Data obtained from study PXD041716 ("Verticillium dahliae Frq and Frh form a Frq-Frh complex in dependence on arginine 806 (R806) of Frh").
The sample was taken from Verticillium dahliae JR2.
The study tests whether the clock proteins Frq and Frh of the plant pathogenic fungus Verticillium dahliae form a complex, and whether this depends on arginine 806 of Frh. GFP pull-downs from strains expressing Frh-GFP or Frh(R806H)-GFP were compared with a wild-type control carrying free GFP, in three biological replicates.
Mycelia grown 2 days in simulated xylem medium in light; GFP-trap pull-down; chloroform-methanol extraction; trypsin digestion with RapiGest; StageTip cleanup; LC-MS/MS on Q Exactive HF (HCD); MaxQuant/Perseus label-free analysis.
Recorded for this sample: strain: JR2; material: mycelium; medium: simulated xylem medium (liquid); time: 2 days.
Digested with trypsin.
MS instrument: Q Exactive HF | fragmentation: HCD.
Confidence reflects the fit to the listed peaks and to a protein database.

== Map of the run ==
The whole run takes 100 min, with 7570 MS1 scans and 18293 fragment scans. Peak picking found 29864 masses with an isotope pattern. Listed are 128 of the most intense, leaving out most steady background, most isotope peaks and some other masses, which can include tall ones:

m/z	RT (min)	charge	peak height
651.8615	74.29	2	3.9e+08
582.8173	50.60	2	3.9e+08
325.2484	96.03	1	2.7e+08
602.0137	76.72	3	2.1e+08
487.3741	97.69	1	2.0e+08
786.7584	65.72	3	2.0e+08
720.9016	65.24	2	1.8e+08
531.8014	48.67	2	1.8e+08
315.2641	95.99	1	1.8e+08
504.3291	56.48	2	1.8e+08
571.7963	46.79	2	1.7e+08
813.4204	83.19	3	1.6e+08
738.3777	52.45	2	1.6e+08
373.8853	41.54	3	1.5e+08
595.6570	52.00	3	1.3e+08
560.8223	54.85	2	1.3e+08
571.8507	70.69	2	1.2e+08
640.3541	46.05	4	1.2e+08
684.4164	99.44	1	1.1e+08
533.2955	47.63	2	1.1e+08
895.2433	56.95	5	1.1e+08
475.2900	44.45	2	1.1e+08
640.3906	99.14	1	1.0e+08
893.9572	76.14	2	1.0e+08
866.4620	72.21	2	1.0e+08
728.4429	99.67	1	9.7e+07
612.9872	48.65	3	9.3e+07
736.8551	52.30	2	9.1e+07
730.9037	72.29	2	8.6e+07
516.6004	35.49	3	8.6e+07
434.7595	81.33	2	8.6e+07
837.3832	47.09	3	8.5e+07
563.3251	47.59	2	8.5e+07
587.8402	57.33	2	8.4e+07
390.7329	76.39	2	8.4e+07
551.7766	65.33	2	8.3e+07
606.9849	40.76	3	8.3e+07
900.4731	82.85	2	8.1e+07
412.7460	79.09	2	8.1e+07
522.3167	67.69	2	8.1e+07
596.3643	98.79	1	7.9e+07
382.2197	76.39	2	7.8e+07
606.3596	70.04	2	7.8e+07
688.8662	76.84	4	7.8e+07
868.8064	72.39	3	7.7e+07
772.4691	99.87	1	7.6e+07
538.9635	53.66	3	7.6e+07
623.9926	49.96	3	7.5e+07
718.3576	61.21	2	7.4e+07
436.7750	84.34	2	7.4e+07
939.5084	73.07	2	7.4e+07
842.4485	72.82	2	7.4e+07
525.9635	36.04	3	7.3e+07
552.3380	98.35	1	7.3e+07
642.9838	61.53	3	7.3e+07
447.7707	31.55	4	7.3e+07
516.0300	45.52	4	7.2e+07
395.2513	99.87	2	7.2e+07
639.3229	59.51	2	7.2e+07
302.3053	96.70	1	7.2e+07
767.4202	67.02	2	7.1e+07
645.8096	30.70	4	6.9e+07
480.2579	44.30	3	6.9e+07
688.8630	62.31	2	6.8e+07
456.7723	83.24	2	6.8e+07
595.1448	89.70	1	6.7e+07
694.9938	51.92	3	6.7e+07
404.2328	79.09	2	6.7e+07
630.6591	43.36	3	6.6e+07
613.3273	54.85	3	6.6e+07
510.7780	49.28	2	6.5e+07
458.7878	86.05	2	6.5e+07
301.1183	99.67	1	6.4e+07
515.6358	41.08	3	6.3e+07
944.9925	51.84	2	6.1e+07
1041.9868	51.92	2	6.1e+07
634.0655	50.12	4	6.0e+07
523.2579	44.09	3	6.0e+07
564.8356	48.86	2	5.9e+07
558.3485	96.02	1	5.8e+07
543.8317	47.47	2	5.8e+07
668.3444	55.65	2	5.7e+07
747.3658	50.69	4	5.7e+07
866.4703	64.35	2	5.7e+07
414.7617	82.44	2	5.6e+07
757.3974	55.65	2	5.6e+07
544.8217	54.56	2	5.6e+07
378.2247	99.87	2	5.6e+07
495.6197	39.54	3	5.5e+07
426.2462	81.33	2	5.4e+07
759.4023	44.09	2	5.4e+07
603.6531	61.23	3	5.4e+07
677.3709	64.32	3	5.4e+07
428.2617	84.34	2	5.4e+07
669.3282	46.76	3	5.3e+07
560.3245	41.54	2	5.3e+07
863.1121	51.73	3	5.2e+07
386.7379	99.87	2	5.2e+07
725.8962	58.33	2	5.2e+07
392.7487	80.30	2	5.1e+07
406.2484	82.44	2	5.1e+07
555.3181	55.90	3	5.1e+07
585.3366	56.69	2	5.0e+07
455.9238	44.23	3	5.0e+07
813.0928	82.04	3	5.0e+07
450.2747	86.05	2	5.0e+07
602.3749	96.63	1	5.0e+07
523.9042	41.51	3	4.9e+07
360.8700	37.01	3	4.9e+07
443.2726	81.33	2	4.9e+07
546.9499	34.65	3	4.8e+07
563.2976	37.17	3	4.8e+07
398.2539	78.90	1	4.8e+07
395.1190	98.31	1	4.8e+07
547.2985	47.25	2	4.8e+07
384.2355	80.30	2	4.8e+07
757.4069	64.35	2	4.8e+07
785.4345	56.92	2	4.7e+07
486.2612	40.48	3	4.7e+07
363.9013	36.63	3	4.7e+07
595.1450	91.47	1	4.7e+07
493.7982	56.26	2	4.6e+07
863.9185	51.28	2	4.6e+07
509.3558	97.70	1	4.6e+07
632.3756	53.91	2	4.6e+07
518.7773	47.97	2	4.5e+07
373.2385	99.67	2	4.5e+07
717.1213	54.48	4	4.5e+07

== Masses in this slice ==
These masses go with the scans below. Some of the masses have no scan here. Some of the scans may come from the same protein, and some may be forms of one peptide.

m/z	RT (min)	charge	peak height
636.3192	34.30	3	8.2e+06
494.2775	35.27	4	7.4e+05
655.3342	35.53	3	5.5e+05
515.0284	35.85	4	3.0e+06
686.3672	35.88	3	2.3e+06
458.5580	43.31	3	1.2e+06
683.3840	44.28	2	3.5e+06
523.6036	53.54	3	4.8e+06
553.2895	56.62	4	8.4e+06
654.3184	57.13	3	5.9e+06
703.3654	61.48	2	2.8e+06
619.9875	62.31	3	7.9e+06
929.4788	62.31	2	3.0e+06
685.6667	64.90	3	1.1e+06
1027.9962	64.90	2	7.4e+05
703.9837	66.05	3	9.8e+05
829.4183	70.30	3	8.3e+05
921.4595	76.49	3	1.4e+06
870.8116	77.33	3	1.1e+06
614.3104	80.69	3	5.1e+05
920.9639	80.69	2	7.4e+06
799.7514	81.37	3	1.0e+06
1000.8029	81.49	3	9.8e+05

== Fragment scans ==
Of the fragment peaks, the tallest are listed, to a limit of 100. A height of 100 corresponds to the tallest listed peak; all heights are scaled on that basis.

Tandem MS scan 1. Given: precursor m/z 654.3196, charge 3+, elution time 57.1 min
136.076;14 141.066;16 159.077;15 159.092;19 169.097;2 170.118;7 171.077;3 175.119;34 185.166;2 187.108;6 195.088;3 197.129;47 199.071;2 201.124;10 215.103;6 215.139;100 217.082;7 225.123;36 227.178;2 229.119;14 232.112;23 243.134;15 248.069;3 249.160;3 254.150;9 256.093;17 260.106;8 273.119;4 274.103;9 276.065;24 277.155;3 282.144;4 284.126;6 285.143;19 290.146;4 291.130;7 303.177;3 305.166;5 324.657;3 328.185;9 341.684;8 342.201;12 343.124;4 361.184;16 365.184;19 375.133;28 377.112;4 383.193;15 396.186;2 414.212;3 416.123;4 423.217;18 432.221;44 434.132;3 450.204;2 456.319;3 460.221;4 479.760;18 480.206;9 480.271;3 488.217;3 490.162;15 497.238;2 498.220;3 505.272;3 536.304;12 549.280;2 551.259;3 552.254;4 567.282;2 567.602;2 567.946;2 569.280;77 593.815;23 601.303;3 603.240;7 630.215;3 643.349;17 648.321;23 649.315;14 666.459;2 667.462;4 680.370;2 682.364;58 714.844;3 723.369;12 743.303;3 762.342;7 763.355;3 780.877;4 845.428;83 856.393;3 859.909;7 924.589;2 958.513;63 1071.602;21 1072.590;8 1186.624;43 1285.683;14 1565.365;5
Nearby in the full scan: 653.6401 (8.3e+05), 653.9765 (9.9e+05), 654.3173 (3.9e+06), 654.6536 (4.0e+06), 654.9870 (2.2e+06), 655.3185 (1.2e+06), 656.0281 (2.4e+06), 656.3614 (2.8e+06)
Putative IDs:
- ELGTDC(+57.02)VDILYLHAADR [0.99]
Assigned peaks: y1 (175.119), y2 (290.146), y3 (361.184), y4 (432.221), y5 (569.280), y5 2+ (285.143), y6 (682.364), y6 2+ (341.684), y7 (845.428), y7 2+ (423.217), y8 (958.513), y8 2+ (479.760), y9 (1071.602), y9 2+ (536.304), y10 (1186.624), y10 2+ (593.815), y11 (1285.683), y11 2+ (643.349), y12 2+ (723.369), y13 2+ (780.877), y15 2+ (859.909), b2 (243.134), y2-NH3 (273.119), y4-H2O (414.212), y5-NH3 (552.254), b2-H2O (225.123), b3-H2O (282.144), b4-H2O (383.193), b5-H2O (498.220), a2 (215.139), parent-H2O 3+ (648.321), internal-GT-H2O (141.066), internal-GT (159.077), internal-VD-CO (187.108), internal-TD-H2O (199.071), internal-DI-CO (201.124), internal-VD (215.103), internal-TD (217.082), internal-IL (227.178), internal-DI (229.119), internal-C(+57.02)V-CO (232.112), internal-DC(+57.02)-CO (248.069), internal-LY-CO (249.160), internal-GTD-H2O (256.093), internal-C(+57.02)V (260.106), internal-GTD (274.103), internal-DC(+57.02) (276.065), internal-LY (277.155), internal-VDI (328.185), internal-DIL (342.201), internal-DC(+57.02)V (375.133), internal-TDC(+57.02) (377.112), internal-GTDC(+57.02) (434.132), internal-C(+57.02)VDI (488.217), internal-DC(+57.02)VD (490.162), immonium Y (136.076)

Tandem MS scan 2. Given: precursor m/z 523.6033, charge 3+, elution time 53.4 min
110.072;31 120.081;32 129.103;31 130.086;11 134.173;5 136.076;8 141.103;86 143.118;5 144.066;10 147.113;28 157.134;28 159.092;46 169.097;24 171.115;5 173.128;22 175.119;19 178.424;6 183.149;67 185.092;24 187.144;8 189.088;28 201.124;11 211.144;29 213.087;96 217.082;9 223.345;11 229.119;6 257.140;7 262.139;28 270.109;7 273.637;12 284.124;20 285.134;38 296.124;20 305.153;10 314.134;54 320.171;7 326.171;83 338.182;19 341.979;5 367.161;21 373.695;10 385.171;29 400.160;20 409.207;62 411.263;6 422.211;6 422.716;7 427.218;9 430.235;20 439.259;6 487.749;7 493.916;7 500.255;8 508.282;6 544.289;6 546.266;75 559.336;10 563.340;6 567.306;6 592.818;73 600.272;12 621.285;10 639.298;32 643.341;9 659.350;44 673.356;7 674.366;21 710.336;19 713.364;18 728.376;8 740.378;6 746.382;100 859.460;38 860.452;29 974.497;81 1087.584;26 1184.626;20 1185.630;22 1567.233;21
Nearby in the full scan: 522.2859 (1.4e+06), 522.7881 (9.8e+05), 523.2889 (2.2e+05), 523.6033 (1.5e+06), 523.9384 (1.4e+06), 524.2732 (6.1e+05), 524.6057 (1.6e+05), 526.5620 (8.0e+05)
Putative IDs:
- APDTPLDISIHFDK [0.99]
Assigned peaks: y1 (147.113), y2 (262.139), y3 (409.207), y4 (546.266), y4 2+ (273.637), y5 (659.350), y6 (746.382), y6 2+ (373.695), y7 (859.460), y7 2+ (430.235), y8 (974.497), y8 2+ (487.749), y9 (1087.584), y9 2+ (544.289), y10 (1184.626), y10 2+ (592.818), y11 2+ (643.341), b2 (169.097), b3 (284.124), b4 (385.171), b7 (710.336), y1-H2O (129.103), y1-NH3 (130.086), y6-H2O (728.376), y13-H2O 2+ (740.378), b4-H2O (367.161), a2 (141.103), internal-IS-CO (173.128), internal-PL-CO (183.149), internal-PD-CO (185.092), internal-DT-CO (189.088), internal-IS (201.124), internal-PL (211.144), internal-PD (213.087), internal-DT (217.082), internal-LD (229.119), internal-HF-CO (257.140), internal-HF (285.134), internal-PDT-H2O (296.124), internal-PDT (314.134), internal-SIH-H2O (320.171), internal-PLD (326.171), internal-SIH (338.182), internal-HFD (400.160), internal-DTPL (427.218), internal-PDTPLD (639.298), immonium H (110.072), immonium F (120.081), y10 iso1 (1185.630)

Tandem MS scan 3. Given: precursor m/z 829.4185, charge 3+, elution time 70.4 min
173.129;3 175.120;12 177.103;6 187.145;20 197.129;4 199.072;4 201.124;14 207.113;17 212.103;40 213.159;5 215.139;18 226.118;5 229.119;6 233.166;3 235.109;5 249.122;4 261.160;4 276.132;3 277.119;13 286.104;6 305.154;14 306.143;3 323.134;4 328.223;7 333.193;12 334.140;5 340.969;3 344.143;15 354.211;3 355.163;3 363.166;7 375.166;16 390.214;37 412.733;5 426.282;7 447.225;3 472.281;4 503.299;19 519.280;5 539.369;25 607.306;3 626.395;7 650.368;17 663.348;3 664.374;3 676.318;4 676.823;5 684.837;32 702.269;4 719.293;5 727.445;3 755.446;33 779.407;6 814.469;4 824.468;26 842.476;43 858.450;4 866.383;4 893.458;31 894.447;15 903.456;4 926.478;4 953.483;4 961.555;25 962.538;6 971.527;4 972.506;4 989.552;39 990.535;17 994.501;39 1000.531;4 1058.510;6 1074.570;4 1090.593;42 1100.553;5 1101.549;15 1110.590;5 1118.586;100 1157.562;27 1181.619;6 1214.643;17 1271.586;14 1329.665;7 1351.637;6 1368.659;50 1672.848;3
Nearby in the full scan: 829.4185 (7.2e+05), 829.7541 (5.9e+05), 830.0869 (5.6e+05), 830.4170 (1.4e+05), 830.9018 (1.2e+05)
Putative IDs:
- RLGVLSESFEPNYTNEFLGWK [0.99]
Assigned peaks: y2 (333.193), y3 (390.214), y4 (503.299), y5 (650.368), y6 (779.407), y7 (893.458), y7 2+ (447.225), y8 (994.501), y9 (1157.562), y11 (1368.659), y11 2+ (684.837), b4 (426.282), b5 (539.369), b6 (626.395), b7 (755.446), b8 (842.476), b9 (989.552), b10 (1118.586), b12 (1329.665), y11-NH3 (1351.637), y11-NH3 2+ (676.318), b8-H2O (824.468), b8-H2O 2+ (412.733), b9-H2O (971.527), b9-NH3 (972.506), b10-NH3 (1101.549), a7 (727.445), a9 (961.555), a10 (1090.593), internal-LS-CO (173.129), internal-LS (201.124), internal-SF-CO (207.113), internal-PN (212.103), internal-VL (213.159), internal-FL-CO (233.166), internal-SF (235.109), internal-FE-CO (249.122), internal-FL (261.160), internal-FE (277.119), internal-PNY (375.166), y11-NH3 2+ iso1 (676.823)

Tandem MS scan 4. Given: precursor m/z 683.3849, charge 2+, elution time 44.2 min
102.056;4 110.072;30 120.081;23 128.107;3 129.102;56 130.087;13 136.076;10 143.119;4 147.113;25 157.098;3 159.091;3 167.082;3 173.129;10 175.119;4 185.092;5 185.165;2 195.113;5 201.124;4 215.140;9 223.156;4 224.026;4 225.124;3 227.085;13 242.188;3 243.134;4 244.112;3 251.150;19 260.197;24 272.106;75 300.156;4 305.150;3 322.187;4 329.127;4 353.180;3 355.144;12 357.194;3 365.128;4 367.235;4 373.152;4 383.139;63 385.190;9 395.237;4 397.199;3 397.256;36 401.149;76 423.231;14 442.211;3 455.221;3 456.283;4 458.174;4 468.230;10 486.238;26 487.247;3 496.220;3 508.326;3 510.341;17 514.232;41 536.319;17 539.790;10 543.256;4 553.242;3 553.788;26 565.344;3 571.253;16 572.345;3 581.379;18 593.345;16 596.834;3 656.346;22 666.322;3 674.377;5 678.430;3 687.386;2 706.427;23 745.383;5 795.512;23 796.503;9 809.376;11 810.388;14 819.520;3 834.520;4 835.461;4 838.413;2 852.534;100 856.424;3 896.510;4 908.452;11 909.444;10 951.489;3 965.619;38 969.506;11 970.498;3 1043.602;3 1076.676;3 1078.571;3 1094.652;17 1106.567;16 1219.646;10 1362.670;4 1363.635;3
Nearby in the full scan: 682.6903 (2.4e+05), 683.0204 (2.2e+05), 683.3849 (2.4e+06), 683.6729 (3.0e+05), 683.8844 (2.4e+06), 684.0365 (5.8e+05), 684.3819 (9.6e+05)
Putative IDs: no confident match

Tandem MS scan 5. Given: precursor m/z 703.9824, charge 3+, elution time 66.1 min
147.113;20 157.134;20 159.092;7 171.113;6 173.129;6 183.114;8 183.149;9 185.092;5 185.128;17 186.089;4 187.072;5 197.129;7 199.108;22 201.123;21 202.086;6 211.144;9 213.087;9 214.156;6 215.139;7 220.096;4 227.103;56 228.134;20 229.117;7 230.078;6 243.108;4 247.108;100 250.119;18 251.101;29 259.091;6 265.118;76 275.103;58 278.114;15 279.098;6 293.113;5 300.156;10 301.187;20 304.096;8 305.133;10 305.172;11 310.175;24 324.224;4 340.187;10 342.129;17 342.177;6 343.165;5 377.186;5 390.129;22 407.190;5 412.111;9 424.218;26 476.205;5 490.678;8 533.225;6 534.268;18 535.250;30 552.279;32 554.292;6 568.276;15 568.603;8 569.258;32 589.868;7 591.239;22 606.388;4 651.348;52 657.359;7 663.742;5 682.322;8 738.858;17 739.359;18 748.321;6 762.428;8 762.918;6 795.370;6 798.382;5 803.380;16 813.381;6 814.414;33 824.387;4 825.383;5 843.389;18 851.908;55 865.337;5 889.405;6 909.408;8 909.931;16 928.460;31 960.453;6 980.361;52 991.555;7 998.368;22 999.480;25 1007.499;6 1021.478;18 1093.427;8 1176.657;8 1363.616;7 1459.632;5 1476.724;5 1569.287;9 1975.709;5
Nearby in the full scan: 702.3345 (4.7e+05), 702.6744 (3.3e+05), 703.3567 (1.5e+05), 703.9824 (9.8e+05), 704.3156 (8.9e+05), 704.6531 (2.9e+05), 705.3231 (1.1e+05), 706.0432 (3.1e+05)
Putative IDs:
- EYDPEINDIANYVQNYK with a sodium ion in place of a proton (+21.982 Da) (unlocalised) [0.90]
Assigned peaks: y1 (147.113), y2 (310.175), y3 (424.218), y4 (552.279), y5 (651.348), y6 (814.414), y7 (928.460), y8 (999.480), y11 (1363.616), y11 2+ (682.322), y12 (1476.724), y12 2+ (738.858), y13 2+ (803.380), y14 2+ (851.908), y14 3+ (568.276), y15 2+ (909.408), b2 (293.113), b8 (998.368), y3-NH3 (407.190), y4-H2O (534.268), y4-NH3 (535.250), y14-NH3 2+ (843.389), b2-H2O (275.103), b3-H2O (390.129), b8-H2O (980.361), b9-H2O (1093.427), a2 (265.118), internal-IA-CO (157.134), internal-DP-CO (185.092), internal-IA (185.128), internal-AN (186.089), internal-PE-CO (199.108), internal-DP (213.087), internal-PE (227.103), internal-IN (228.134), internal-QN (243.108), internal-NY-CO (250.119), internal-D(+21.98)I (251.101), internal-NY (278.114), internal-YD (279.098), internal-PEI (340.187), internal-DPE (342.129), internal-VQN (342.177), internal-PEIND(+21.98) (591.239), y12 2+ iso1 (739.359)

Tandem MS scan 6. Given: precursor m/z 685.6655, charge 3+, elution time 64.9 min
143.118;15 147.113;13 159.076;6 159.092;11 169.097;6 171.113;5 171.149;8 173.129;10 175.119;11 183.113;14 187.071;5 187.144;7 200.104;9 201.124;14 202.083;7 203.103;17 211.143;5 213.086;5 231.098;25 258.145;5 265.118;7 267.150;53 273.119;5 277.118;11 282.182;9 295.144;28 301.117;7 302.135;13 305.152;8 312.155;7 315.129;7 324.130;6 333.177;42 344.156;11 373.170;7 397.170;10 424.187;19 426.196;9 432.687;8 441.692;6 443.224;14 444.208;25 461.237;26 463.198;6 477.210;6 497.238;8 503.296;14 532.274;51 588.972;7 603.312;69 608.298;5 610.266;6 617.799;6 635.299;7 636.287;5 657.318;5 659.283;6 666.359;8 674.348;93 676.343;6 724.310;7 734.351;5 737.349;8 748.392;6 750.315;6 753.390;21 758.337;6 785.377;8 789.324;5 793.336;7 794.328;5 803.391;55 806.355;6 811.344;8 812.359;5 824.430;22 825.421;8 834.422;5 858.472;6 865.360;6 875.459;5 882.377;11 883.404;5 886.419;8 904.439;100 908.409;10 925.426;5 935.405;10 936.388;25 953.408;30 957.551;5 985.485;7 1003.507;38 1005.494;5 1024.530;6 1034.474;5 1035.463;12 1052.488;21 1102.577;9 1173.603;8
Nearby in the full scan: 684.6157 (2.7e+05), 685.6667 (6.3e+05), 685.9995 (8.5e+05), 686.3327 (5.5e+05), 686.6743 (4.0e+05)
Putative IDs:
- FFEWNSAAVVTEAAAQGEK [0.99]
Assigned peaks: y1 (147.113), y3 (333.177), y4 (461.237), y5 (532.274), y6 (603.312), y7 (674.348), y8 (803.391), y9 (904.439), y10 (1003.507), y11 (1102.577), y12 (1173.603), b2 (295.144), b3 (424.187), b4 (610.266), b5 (724.310), b6 (811.344), b7 (882.377), b8 (953.408), b9 (1052.488), y2-H2O (258.145), y4-H2O (443.224), y4-NH3 (444.208), y7-NH3 (657.318), y8-H2O (785.377), b6-H2O (793.336), b7-NH3 (865.360), b8-H2O (935.405), b8-NH3 (936.388), b9-H2O (1034.474), b9-NH3 (1035.463), a2 (267.150), a8 (925.426), internal-AV-CO (143.118), internal-SA (159.076), internal-AV (171.113), internal-VT-CO (173.129), internal-VT-H2O (183.113), internal-GE (187.071), internal-AQ (200.104), internal-VT (201.124), internal-NS (202.083), internal-TE-CO (203.103), internal-TE-H2O (213.086), internal-TE (231.098), internal-NSA (273.119), internal-FE (277.118), internal-TEA (302.135), internal-QGE (315.129), internal-NSAA (344.156), internal-TEAA (373.170), internal-FEW (463.198), immonium W (159.092)

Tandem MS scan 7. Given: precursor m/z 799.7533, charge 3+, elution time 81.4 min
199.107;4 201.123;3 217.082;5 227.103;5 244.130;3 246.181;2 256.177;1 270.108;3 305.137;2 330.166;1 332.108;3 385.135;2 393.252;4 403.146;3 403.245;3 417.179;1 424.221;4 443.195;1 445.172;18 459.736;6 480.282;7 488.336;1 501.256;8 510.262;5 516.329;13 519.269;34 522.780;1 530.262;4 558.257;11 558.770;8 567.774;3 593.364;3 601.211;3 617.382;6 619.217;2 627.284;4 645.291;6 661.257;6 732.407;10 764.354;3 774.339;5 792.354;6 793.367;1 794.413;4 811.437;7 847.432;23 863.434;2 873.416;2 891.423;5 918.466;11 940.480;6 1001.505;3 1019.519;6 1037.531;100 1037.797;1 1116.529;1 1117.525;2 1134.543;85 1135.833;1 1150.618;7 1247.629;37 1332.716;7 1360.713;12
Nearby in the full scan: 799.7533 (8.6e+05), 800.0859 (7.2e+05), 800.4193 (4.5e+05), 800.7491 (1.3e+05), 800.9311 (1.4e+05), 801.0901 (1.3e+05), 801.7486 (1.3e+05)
Putative IDs:
- RVFITDDATDLIPEW(+31.99)LSFVK [0.90]
Assigned peaks: y2 (246.181), y3 (393.252), y4 (480.282), y5 (593.364), y6 (811.437), y7 (940.480), y8 (1037.531), y8 2+ (519.269), y9 (1150.618), b2 (256.177), b3 (403.245), b4 (516.329), b5 (617.382), b6 (732.407), b7 (847.432), b7 2+ (424.221), b8 (918.466), b8 2+ (459.736), b9 (1019.519), b9 2+ (510.262), b10 (1134.543), b10 2+ (567.774), b11 (1247.629), b12 (1360.713), y6-NH3 (794.413), b9-H2O (1001.505), b9-H2O 2+ (501.256), b10-H2O (1116.529), b10-NH3 (1117.525), b10-H2O 2+ (558.770), a4 (488.336), a12 (1332.716), internal-PE-CO (199.107), internal-LS (201.123), internal-TD (217.082), internal-PE (227.103), internal-ITD (330.166), internal-TDD (332.108), internal-TDDA (403.146), internal-PEW(+31.99) (445.172), internal-IPEW(+31.99) (558.257), internal-PEW(+31.99)LS (645.291), internal-PEW(+31.99)LSF (792.354)

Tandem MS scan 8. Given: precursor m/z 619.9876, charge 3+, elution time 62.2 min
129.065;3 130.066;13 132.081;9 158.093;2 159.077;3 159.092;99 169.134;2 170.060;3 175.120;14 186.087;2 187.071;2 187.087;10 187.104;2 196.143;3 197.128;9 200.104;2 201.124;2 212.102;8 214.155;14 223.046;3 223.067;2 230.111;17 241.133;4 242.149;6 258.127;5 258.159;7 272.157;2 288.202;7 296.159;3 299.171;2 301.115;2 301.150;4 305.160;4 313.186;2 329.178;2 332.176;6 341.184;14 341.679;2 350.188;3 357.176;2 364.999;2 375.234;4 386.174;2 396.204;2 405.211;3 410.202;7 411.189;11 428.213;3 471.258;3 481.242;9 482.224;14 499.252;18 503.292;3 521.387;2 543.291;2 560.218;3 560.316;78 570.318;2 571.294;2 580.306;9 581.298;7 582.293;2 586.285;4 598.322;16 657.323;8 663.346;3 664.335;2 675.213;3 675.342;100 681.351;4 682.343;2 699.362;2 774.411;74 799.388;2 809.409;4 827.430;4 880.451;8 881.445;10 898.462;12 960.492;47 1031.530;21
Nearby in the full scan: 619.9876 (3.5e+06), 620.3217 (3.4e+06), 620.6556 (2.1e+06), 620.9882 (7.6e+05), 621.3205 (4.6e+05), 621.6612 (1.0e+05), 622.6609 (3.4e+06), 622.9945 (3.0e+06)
Putative IDs:
- QIADAVTQAWVDGQSLR [0.99]
Assigned peaks: y1 (175.120), y2 (288.202), y3 (375.234), y4 (503.292), y5 (560.316), y6 (675.342), y7 (774.411), y8 (960.492), y9 (1031.530), y10 2+ (580.306), b2 (242.149), b3 (313.186), b4 (428.213), b5 (499.252), b6 (598.322), b7 (699.362), b8 (827.430), b9 (898.462), y1-NH3 (158.093), y5-NH3 (543.291), y6-H2O (657.323), y10-H2O 2+ (571.294), b3-NH3 (296.159), b4-H2O (410.202), b4-NH3 (411.189), b5-H2O (481.242), b5-NH3 (482.224), b6-NH3 (581.298), b7-H2O (681.351), b7-NH3 (682.343), b8-H2O (809.409), b9-H2O (880.451), b9-NH3 (881.445), a2 (214.155), a5 (471.258), internal-AD-CO (159.077), internal-GQ (186.087), internal-AD (187.071), internal-QA (200.104), internal-VT (201.124), internal-TQ-H2O (212.102), internal-TQ (230.111), internal-DGQ (301.115), internal-TQA (301.150), internal-ADAV (357.176), immonium W (159.092)

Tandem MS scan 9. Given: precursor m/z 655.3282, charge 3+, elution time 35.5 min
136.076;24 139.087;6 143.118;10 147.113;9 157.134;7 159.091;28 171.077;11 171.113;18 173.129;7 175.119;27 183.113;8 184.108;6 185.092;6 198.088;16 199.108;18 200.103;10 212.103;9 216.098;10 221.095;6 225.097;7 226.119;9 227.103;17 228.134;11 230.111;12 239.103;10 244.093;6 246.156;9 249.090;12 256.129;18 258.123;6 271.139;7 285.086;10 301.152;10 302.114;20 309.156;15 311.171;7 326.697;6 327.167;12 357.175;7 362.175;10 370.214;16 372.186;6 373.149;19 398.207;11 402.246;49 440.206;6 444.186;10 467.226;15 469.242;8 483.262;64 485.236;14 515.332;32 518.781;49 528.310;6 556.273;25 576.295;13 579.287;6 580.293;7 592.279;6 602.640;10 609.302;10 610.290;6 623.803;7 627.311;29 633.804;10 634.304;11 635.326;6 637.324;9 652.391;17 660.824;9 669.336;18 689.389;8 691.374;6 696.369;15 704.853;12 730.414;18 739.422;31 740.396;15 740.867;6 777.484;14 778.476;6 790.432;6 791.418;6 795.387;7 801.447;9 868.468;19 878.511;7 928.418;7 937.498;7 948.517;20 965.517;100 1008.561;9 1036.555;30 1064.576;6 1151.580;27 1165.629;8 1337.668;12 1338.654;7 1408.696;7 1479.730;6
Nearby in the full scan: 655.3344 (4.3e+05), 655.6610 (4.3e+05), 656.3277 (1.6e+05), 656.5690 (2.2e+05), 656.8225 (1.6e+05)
Putative IDs:
- (+57.02)-TPTQAAWDAPESHIGVAR [0.65]
- none of these [0.35]
Assigned peaks: y1 (175.119), y2 (246.156), y4 (402.246), y5 (515.332), y6 (652.391), y6 2+ (326.697), y7 (739.422), y7 2+ (370.214), y8 (868.468), y9 (965.517), y9 2+ (483.262), y10 (1036.555), y10 2+ (518.781), y11 (1151.580), y11 2+ (576.295), y12 (1337.668), y12 2+ (669.336), y13 (1408.696), y13 2+ (704.853), y14 (1479.730), y17 3+ (602.640), b2 (256.129), b3 (357.175), b4 (485.236), b5 (556.273), b6 (627.311), b8 (928.418), y12-NH3 2+ (660.824), b4-H2O (467.226), b6-H2O (609.302), a2 (228.134), internal-IG-CO (143.118), internal-IG (171.113), internal-PT (199.108), internal-QA (200.103), internal-TQ-H2O (212.103), internal-SH (225.097), internal-PE (227.103), internal-TQ (230.111), internal-AW (258.123), internal-QAA (271.139), internal-TQA (301.152), internal-WD (302.114), internal-PTQ-H2O (309.156), internal-PTQ (327.167), internal-TQAA (372.186), internal-AWD (373.149), internal-PTQA (398.207), internal-AAWD (444.186), internal-PTQAA (469.242), immonium W (159.091)

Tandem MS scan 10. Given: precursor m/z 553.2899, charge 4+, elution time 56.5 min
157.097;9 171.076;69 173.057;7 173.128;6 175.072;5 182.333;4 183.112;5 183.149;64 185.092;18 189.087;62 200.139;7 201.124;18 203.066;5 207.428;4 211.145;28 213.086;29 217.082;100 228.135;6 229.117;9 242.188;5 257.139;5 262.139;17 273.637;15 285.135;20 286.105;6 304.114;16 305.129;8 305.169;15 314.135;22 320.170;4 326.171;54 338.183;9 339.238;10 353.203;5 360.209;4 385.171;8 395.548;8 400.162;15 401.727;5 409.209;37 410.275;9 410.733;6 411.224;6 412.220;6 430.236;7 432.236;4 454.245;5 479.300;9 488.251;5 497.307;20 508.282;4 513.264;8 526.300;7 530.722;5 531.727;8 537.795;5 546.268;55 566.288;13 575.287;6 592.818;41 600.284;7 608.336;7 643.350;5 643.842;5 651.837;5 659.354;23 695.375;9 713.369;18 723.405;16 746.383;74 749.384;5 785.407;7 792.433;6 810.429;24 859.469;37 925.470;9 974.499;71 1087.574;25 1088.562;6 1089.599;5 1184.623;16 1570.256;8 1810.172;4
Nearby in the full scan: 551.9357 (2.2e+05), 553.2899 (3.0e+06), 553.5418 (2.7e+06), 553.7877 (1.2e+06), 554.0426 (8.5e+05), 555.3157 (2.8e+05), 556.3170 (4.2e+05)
Against scan 2, the neutral mass is about 641.34 Da heavier. Shared peaks include that scan's y6, y7, y7 2+, y8, y9, y10, y10 2+ and y11 2+. Moved by the same mass: scan 2's b2 to 810.429 (b8 here), b3 to 925.470 (b9 here).
Putative IDs:
- TDSPLKAPDTPLDISIHFDK [0.99]
Assigned peaks: y2 (262.139), y3 (409.209), y4 (546.268), y4 2+ (273.637), y5 (659.354), y6 (746.383), y7 (859.469), y7 2+ (430.236), y8 (974.499), y9 (1087.574), y10 (1184.623), y10 2+ (592.818), y10 3+ (395.548), y11 2+ (643.350), y13 2+ (749.384), b2 (217.082), b3 (304.114), b8 (810.429), b9 (925.470), b3-H2O (286.105), b7-H2O (695.375), b8-H2O (792.433), a2 (189.087), internal-SP-CO (157.097), internal-IS-CO (173.128), internal-DS-CO (175.072), internal-IS-H2O (183.112), internal-PL-CO (183.149), internal-SP (185.092), internal-KA (200.139), internal-IS (201.124), internal-DS (203.066), internal-PL (211.145), internal-PD (213.086), internal-LD (229.117), internal-LK (242.188), internal-HF-CO (257.139), internal-HF (285.135), internal-PDT (314.135), internal-SIH-H2O (320.170), internal-PLD (326.171), internal-SIH (338.183), internal-PLK (339.238), internal-APDT (385.171), internal-HFD (400.162), internal-PLKA (410.275), internal-KAPD (412.220)

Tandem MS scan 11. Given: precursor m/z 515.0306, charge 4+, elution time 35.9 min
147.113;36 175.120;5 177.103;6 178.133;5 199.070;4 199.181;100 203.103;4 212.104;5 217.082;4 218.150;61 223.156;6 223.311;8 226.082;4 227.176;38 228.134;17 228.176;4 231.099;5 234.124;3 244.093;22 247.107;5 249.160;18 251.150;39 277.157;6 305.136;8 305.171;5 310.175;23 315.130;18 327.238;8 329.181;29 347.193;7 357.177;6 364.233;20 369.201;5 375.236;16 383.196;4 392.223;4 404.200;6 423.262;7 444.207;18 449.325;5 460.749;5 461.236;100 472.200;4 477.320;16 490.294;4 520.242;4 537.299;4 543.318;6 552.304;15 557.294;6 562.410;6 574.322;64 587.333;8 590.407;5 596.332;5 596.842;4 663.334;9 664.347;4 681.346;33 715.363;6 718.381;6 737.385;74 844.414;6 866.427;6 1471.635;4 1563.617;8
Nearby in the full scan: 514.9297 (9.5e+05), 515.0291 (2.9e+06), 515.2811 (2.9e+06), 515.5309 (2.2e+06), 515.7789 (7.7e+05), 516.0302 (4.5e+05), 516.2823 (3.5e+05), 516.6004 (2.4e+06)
Putative IDs:
- IILHLKDEQTEYLNEAK [0.99]
Assigned peaks: y1 (147.113), y2 (218.150), y3 (347.193), y4 (461.236), y5 (574.322), y6 (737.385), y7 (866.427), b2 (227.176), b4 (477.320), b5 (590.407), y3-H2O (329.181), y4-NH3 (444.207), y5-NH3 (557.294), b9-NH3 2+ (537.299), b10-H2O 2+ (587.333), a2 (199.181), a4 (449.325), a5 (562.410), internal-TE-CO (203.103), internal-LH-CO (223.156), internal-NE-H2O (226.082), internal-LN (228.134), internal-TE (231.099), internal-NE (244.093), internal-YL-CO (249.160), internal-LH (251.150), internal-YL (277.157), internal-NEA (315.130), internal-LNE (357.177), internal-ILH (364.233), internal-EYLN (520.242)

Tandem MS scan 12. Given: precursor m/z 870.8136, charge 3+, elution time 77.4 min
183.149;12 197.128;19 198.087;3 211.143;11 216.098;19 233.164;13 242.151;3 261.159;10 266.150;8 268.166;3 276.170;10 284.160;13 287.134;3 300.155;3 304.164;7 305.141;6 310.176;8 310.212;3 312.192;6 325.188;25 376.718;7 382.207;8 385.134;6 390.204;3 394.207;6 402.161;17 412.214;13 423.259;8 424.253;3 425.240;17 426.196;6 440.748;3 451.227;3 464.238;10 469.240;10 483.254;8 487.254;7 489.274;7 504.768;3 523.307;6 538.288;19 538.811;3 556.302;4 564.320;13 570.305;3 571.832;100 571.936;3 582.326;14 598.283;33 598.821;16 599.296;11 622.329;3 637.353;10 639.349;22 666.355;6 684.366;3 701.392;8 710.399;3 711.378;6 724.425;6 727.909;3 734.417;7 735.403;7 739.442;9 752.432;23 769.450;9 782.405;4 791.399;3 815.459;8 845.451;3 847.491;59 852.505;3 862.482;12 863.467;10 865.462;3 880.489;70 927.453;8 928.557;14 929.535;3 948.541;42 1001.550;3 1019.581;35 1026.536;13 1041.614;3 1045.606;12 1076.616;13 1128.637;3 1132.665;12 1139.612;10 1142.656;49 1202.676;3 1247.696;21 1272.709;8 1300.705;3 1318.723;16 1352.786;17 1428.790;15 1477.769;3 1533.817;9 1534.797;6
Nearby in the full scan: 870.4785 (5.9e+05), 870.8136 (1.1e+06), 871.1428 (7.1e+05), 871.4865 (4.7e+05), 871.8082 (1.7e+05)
Putative IDs:
- PVQGSLGLQPVSQADLATPLVDLYK selected as M+1 [0.90]
Assigned peaks: y2 (310.176), y3 (423.259), y4 (538.288), y5 (637.353), y7 (847.491), y7 2+ (424.253), y8 (948.541), y9 (1019.581), y10 (1132.665), y11 (1247.696), y12 (1318.723), y14 (1533.817), y16 2+ (865.462), b2 (197.128), b3 (325.188), b4 (382.207), b5 (469.240), b6 (582.326), b7 (639.349), b8 (752.432), b9 (880.489), b11 (1076.616), b15 (1477.769), y12-H2O (1300.705), y13-H2O (1428.790), b5-H2O (451.227), b6-H2O (564.320), b7-NH3 (622.329), b8-H2O (734.417), b8-NH3 (735.403), b9-H2O (862.482), b9-NH3 (863.467), internal-PL-CO (183.149), internal-SQ-H2O (198.087), internal-PL (211.143), internal-SQ (216.098), internal-LQ (242.151), internal-PVS-H2O (266.150), internal-PVS (284.160), internal-SQA (287.134), internal-ADL (300.155), internal-PLV (310.212), internal-TPL (312.192), internal-SQAD (402.161), internal-PLVD (425.240), internal-PVSQA (483.254), internal-PVSQAD (598.283), internal-PLVDLY (701.392)

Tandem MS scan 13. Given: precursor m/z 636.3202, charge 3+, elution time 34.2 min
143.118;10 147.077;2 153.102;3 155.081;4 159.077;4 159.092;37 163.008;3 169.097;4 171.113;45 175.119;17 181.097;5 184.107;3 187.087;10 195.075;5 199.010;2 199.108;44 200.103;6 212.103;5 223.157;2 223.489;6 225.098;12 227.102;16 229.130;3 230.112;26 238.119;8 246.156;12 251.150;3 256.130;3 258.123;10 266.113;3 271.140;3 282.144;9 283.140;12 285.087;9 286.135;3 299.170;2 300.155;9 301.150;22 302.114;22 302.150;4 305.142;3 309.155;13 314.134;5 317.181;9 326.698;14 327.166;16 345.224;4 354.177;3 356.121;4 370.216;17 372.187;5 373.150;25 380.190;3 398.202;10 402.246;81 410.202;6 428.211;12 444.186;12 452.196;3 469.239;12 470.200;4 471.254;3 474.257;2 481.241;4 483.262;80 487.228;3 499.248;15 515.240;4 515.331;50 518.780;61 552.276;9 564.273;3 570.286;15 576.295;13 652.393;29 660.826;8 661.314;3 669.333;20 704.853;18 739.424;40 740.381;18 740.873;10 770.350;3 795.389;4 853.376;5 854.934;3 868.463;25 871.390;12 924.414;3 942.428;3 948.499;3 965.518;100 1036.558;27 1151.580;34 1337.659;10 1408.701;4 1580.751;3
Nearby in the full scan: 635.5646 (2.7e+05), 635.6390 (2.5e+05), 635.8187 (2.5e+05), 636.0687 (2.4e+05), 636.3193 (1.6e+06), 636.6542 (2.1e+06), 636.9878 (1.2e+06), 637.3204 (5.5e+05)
Putative IDs:
- TPTQAAWDAPESHIGVAR [0.99]
Assigned peaks: y1 (175.119), y2 (246.156), y3 (345.224), y4 (402.246), y5 (515.331), y6 (652.393), y6 2+ (326.698), y7 (739.424), y7 2+ (370.216), y8 (868.463), y9 (965.518), y9 2+ (483.262), y10 (1036.558), y10 2+ (518.780), y11 (1151.580), y11 2+ (576.295), y12 (1337.659), y12 2+ (669.333), y13 (1408.701), y13 2+ (704.853), y16 2+ (854.934), b2 (199.108), b3 (300.155), b4 (428.211), b5 (499.248), b6 (570.286), b8 (871.390), b9 (942.428), y2-NH3 (229.130), y9-NH3 (948.499), y9-H2O 2+ (474.257), y12-NH3 2+ (660.826), y15-H2O 2+ (795.389), b2-H2O (181.097), b3-H2O (282.144), b4-H2O (410.202), b5-H2O (481.241), b6-H2O (552.276), b8-H2O (853.376), b9-H2O (924.414), a2 (171.113), a5 (471.254), internal-AP (169.097), internal-QA (200.103), internal-TQ-H2O (212.103), internal-HI-CO (223.157), internal-SH (225.098), internal-PE (227.102), internal-TQ (230.112), internal-HI (251.150), internal-AW (258.123), internal-QAA (271.140), internal-TQA-H2O (283.140), internal-TQA (301.150), internal-WD (302.114), internal-PTQ-H2O (309.155), internal-PES (314.134), internal-PTQ (327.166), internal-TQAA (372.187), internal-AWD (373.150), internal-PTQA (398.202), internal-AAWD (444.186), internal-PTQAA (469.239), internal-WDAP (470.200), immonium W (159.092)

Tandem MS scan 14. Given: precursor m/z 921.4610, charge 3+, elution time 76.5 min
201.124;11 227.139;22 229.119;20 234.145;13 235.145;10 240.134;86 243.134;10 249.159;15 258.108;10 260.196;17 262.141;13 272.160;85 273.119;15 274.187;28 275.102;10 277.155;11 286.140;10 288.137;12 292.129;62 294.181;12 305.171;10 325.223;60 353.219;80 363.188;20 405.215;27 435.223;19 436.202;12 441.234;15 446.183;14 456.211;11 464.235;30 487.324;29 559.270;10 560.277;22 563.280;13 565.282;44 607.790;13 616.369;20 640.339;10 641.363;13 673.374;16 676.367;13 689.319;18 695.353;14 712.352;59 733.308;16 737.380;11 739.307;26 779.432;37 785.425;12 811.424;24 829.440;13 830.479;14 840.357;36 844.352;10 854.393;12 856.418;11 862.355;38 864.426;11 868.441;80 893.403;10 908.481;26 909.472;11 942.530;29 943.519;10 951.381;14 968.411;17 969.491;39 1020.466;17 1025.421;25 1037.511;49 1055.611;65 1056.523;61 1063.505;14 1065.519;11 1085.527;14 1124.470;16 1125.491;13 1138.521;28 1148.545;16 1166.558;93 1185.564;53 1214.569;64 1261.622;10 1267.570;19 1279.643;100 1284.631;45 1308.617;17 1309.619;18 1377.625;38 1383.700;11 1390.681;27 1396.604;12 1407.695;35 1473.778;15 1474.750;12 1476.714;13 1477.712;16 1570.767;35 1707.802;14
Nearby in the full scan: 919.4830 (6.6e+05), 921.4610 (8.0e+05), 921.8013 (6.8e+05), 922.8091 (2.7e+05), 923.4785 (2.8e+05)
Putative IDs:
- KAGDGVLSTLLPTLEEGLQTSTDSDSK [0.90]
Assigned peaks: y2 (234.145), y4 (436.202), y7 (739.307), y8 (840.357), y9 (968.411), y11 (1138.521), y12 (1267.570), y13 (1396.604), y16 (1707.802), y16 2+ (854.393), b7 (641.363), b9 (829.440), b10 (942.530), b11 (1055.611), y9-NH3 (951.381), y10-H2O (1063.505), b3-NH3 (240.134), b9-H2O (811.424)

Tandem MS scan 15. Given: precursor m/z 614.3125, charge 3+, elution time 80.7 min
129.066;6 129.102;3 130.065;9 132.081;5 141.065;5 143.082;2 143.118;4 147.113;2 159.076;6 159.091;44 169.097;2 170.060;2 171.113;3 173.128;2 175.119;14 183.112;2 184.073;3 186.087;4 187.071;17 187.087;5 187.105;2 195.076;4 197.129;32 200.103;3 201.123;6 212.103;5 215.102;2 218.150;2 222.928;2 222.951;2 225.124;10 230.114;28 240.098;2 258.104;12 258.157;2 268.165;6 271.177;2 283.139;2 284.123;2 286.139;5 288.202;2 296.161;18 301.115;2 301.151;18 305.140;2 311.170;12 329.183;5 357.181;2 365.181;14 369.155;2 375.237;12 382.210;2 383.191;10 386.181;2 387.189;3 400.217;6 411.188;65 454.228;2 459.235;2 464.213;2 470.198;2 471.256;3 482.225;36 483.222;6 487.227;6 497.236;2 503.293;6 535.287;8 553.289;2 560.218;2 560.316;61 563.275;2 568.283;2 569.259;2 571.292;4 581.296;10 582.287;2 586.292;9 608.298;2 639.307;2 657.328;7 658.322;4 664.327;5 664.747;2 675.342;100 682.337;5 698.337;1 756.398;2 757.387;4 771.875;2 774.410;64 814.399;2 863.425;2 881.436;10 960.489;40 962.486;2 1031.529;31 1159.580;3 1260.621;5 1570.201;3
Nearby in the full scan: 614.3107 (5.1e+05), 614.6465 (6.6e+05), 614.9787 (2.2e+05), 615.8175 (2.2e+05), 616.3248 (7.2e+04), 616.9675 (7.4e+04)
Against scan 8, this peptide measures about 17.03 Da lighter. Shared peaks include scan 8's y2, y3, y4, y5, y6, y7, y8 and y9. Moved by the same mass: that scan's b2 to 225.124, b3 to 296.161, b4 to 411.188, b5 to 482.225, b6 to 581.296.
Putative IDs:
- (-17.03)-QIADAVTQAWVDGQSLR [0.99]
Assigned peaks: y1 (175.119), y2 (288.202), y3 (375.237), y4 (503.293), y5 (560.316), y6 (675.342), y7 (774.410), y8 (960.489), y9 (1031.529), y10 (1159.580), b2 (225.124), b3 (296.161), b4 (411.188), b5 (482.225), b6 (581.296), b7 (682.337), b9 (881.436), y2-NH3 (271.177), y6-H2O (657.328), y6-NH3 (658.322), y7-H2O (756.398), y7-NH3 (757.387), y10-H2O 2+ (571.292), b5-H2O (464.213), b7-H2O (664.327), b9-H2O (863.425), a2 (197.129), a3 (268.165), a4 (383.191), a5 (454.228), internal-AV-CO (143.118), internal-AD-CO (159.076), internal-AV (171.113), internal-VT-CO (173.128), internal-VT-H2O (183.112), internal-GQ (186.087), internal-AD (187.071), internal-QA (200.103), internal-VT (201.123), internal-TQ-H2O (212.103), internal-VD (215.102), internal-TQ (230.114), internal-TQA-H2O (283.139), internal-DAV (286.139), internal-DGQ (301.115), internal-TQA (301.151), internal-VTQ-H2O (311.170), internal-VTQ (329.183), internal-QAW (386.181), internal-DAVT (387.189), internal-AVTQ (400.217), internal-TQAW (487.227), immonium W (159.091)

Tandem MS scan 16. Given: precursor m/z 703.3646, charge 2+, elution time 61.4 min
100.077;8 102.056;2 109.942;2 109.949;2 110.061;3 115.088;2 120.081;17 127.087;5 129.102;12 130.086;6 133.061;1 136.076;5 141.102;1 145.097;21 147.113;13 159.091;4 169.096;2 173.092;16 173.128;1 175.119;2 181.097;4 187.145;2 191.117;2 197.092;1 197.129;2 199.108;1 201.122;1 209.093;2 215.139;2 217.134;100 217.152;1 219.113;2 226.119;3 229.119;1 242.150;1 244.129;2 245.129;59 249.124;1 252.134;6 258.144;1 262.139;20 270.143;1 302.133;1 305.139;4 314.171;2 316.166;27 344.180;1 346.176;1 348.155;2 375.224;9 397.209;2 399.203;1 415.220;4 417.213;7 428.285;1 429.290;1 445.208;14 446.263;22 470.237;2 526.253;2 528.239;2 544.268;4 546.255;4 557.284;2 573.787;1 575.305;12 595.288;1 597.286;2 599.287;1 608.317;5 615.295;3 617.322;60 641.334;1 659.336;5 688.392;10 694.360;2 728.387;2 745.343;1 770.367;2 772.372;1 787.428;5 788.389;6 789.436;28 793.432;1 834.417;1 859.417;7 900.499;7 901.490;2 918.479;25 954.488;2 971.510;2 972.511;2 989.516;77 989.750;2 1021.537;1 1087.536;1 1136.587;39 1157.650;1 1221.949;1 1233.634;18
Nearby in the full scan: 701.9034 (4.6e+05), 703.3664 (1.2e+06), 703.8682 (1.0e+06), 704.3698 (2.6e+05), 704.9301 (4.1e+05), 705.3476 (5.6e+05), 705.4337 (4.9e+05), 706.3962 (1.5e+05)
Putative IDs:
- ATPFAETLEALDK [0.99]
Assigned peaks: y1 (147.113), y2 (262.139), y3 (375.224), y4 (446.263), y5 (575.305), y6 (688.392), y7 (789.436), y8 (918.479), y9 (989.516), y10 (1136.587), y11 (1233.634), y11 2+ (617.322), b2 (173.092), b3 (270.143), b4 (417.213), y1-H2O (129.102), y1-NH3 (130.086), y2-H2O (244.129), y9-H2O (971.510), y11-H2O 2+ (608.317), y12-NH3 2+ (659.336), b3-H2O (252.134), b4-H2O (399.203), b5-H2O (470.237), b6-H2O (599.287), a2 (145.097), a3 (242.150), parent-H2O 2+ (694.360), internal-TP-H2O (181.097), internal-TL-CO (187.145), internal-FA-CO (191.117), internal-TL-H2O (197.129), internal-TP (199.108), internal-LD-CO (201.122), internal-TL (215.139), internal-PF-CO (217.134), internal-FA (219.113), internal-LD (229.119), internal-PF (245.129), internal-AET (302.133), internal-LEA (314.171), internal-PFA (316.166), internal-ETL (344.180), internal-TPF (346.176), internal-FAE (348.155), internal-AETL (415.220), internal-PFAE (445.208), internal-PFAET (546.255), immonium E (102.056), immonium F (120.081), y9-H2O iso1 (972.511)

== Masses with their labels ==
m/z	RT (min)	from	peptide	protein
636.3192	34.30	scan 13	TPTQAAWDAPESHIGVAR	Cystathionine beta-synthase (A0A444RSI8)
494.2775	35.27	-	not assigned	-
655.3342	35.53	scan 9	(+57.02)-TPTQAAWDAPESHIGVAR (uncertain)	Cystathionine beta-synthase (A0A444RSI8), if the peptide is right
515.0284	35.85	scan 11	IILHLKDEQTEYLNEAK	Histidine kinase/HSP90-like ATPase domain-containing protein (A0AA44W839)
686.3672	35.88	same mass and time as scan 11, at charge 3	IILHLKDEQTEYLNEAK	Histidine kinase/HSP90-like ATPase domain-containing protein (A0AA44W839)
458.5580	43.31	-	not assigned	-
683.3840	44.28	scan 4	not assigned	-
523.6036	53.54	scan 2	APDTPLDISIHFDK	Argininosuccinate synthase (A0A2J8D106)
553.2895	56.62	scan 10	TDSPLKAPDTPLDISIHFDK	Argininosuccinate synthase (A0A2J8D106)
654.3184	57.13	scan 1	ELGTDC(+57.02)VDILYLHAADR	NADP-dependent oxidoreductase domain-containing protein (A0A444RSR5)
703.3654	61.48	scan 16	ATPFAETLEALDK	NADP-dependent oxidoreductase domain-containing protein (A0A444RSR5)
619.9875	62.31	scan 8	QIADAVTQAWVDGQSLR	2-methylcitrate dehydratase (A0A444RX95)
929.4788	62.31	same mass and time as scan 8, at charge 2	QIADAVTQAWVDGQSLR	2-methylcitrate dehydratase (A0A444RX95)
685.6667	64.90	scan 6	FFEWNSAAVVTEAAAQGEK	Cystathionine beta-synthase (A0A444RSI8)
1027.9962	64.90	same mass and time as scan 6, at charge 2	FFEWNSAAVVTEAAAQGEK	Cystathionine beta-synthase (A0A444RSI8)
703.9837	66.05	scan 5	EYDPEINDIANYVQNYK with a sodium ion in place of a proton (+21.982 Da) (unlocalised)	2-methylcitrate dehydratase (A0A444RX95)
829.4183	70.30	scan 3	RLGVLSESFEPNYTNEFLGWK	Thiamine pyrimidine synthase (A0AA45AKF8)
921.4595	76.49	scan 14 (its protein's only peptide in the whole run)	KAGDGVLSTLLPTLEEGLQTSTDSDSK	eIF-2-alpha kinase activator GCN1 (A0AA44WQQ7) (rests on one peptide)
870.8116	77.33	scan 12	PVQGSLGLQPVSQADLATPLVDLYK selected as M+1	-
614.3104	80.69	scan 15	(-17.03)-QIADAVTQAWVDGQSLR	2-methylcitrate dehydratase (A0A444RX95)
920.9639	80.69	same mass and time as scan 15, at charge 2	(-17.03)-QIADAVTQAWVDGQSLR	2-methylcitrate dehydratase (A0A444RX95)
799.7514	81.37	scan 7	RVFITDDATDLIPEW(+31.99)LSFVK	Histidine kinase/HSP90-like ATPase domain-containing protein (A0AA44W839)
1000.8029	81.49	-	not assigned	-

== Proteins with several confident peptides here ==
- Scans 1 and 16: 2 peptides of NADP-dependent oxidoreductase domain-containing protein (VDGE_02572, A0A444RSR5). These scans cover residues 105-134 of its 350 residues.
- Scans 2 and 10: 2 peptides of Argininosuccinate synthase (BJF96_g8571, A0A2J8D106). These scans cover residues 211-230 of its 412 residues.
- Scans 5, 8 and 15: 2 peptides of 2-methylcitrate dehydratase (BJF96_g2547, A0A444RX95). These scans cover residues 77-93 and 263-279 of its 562 residues.
- Scans 6 and 13: 2 peptides of Cystathionine beta-synthase (BJF96_g3235, A0A444RSI8). These scans cover residues 130-147 and 492-510 of its 533 residues. Scan 9 may belong here too.
- Scans 7 and 11: 2 peptides of Histidine kinase/HSP90-like ATPase domain-containing protein (BJF96_g10073, A0AA44W839). These scans cover residues 172-188 and 341-360 of its 701 residues.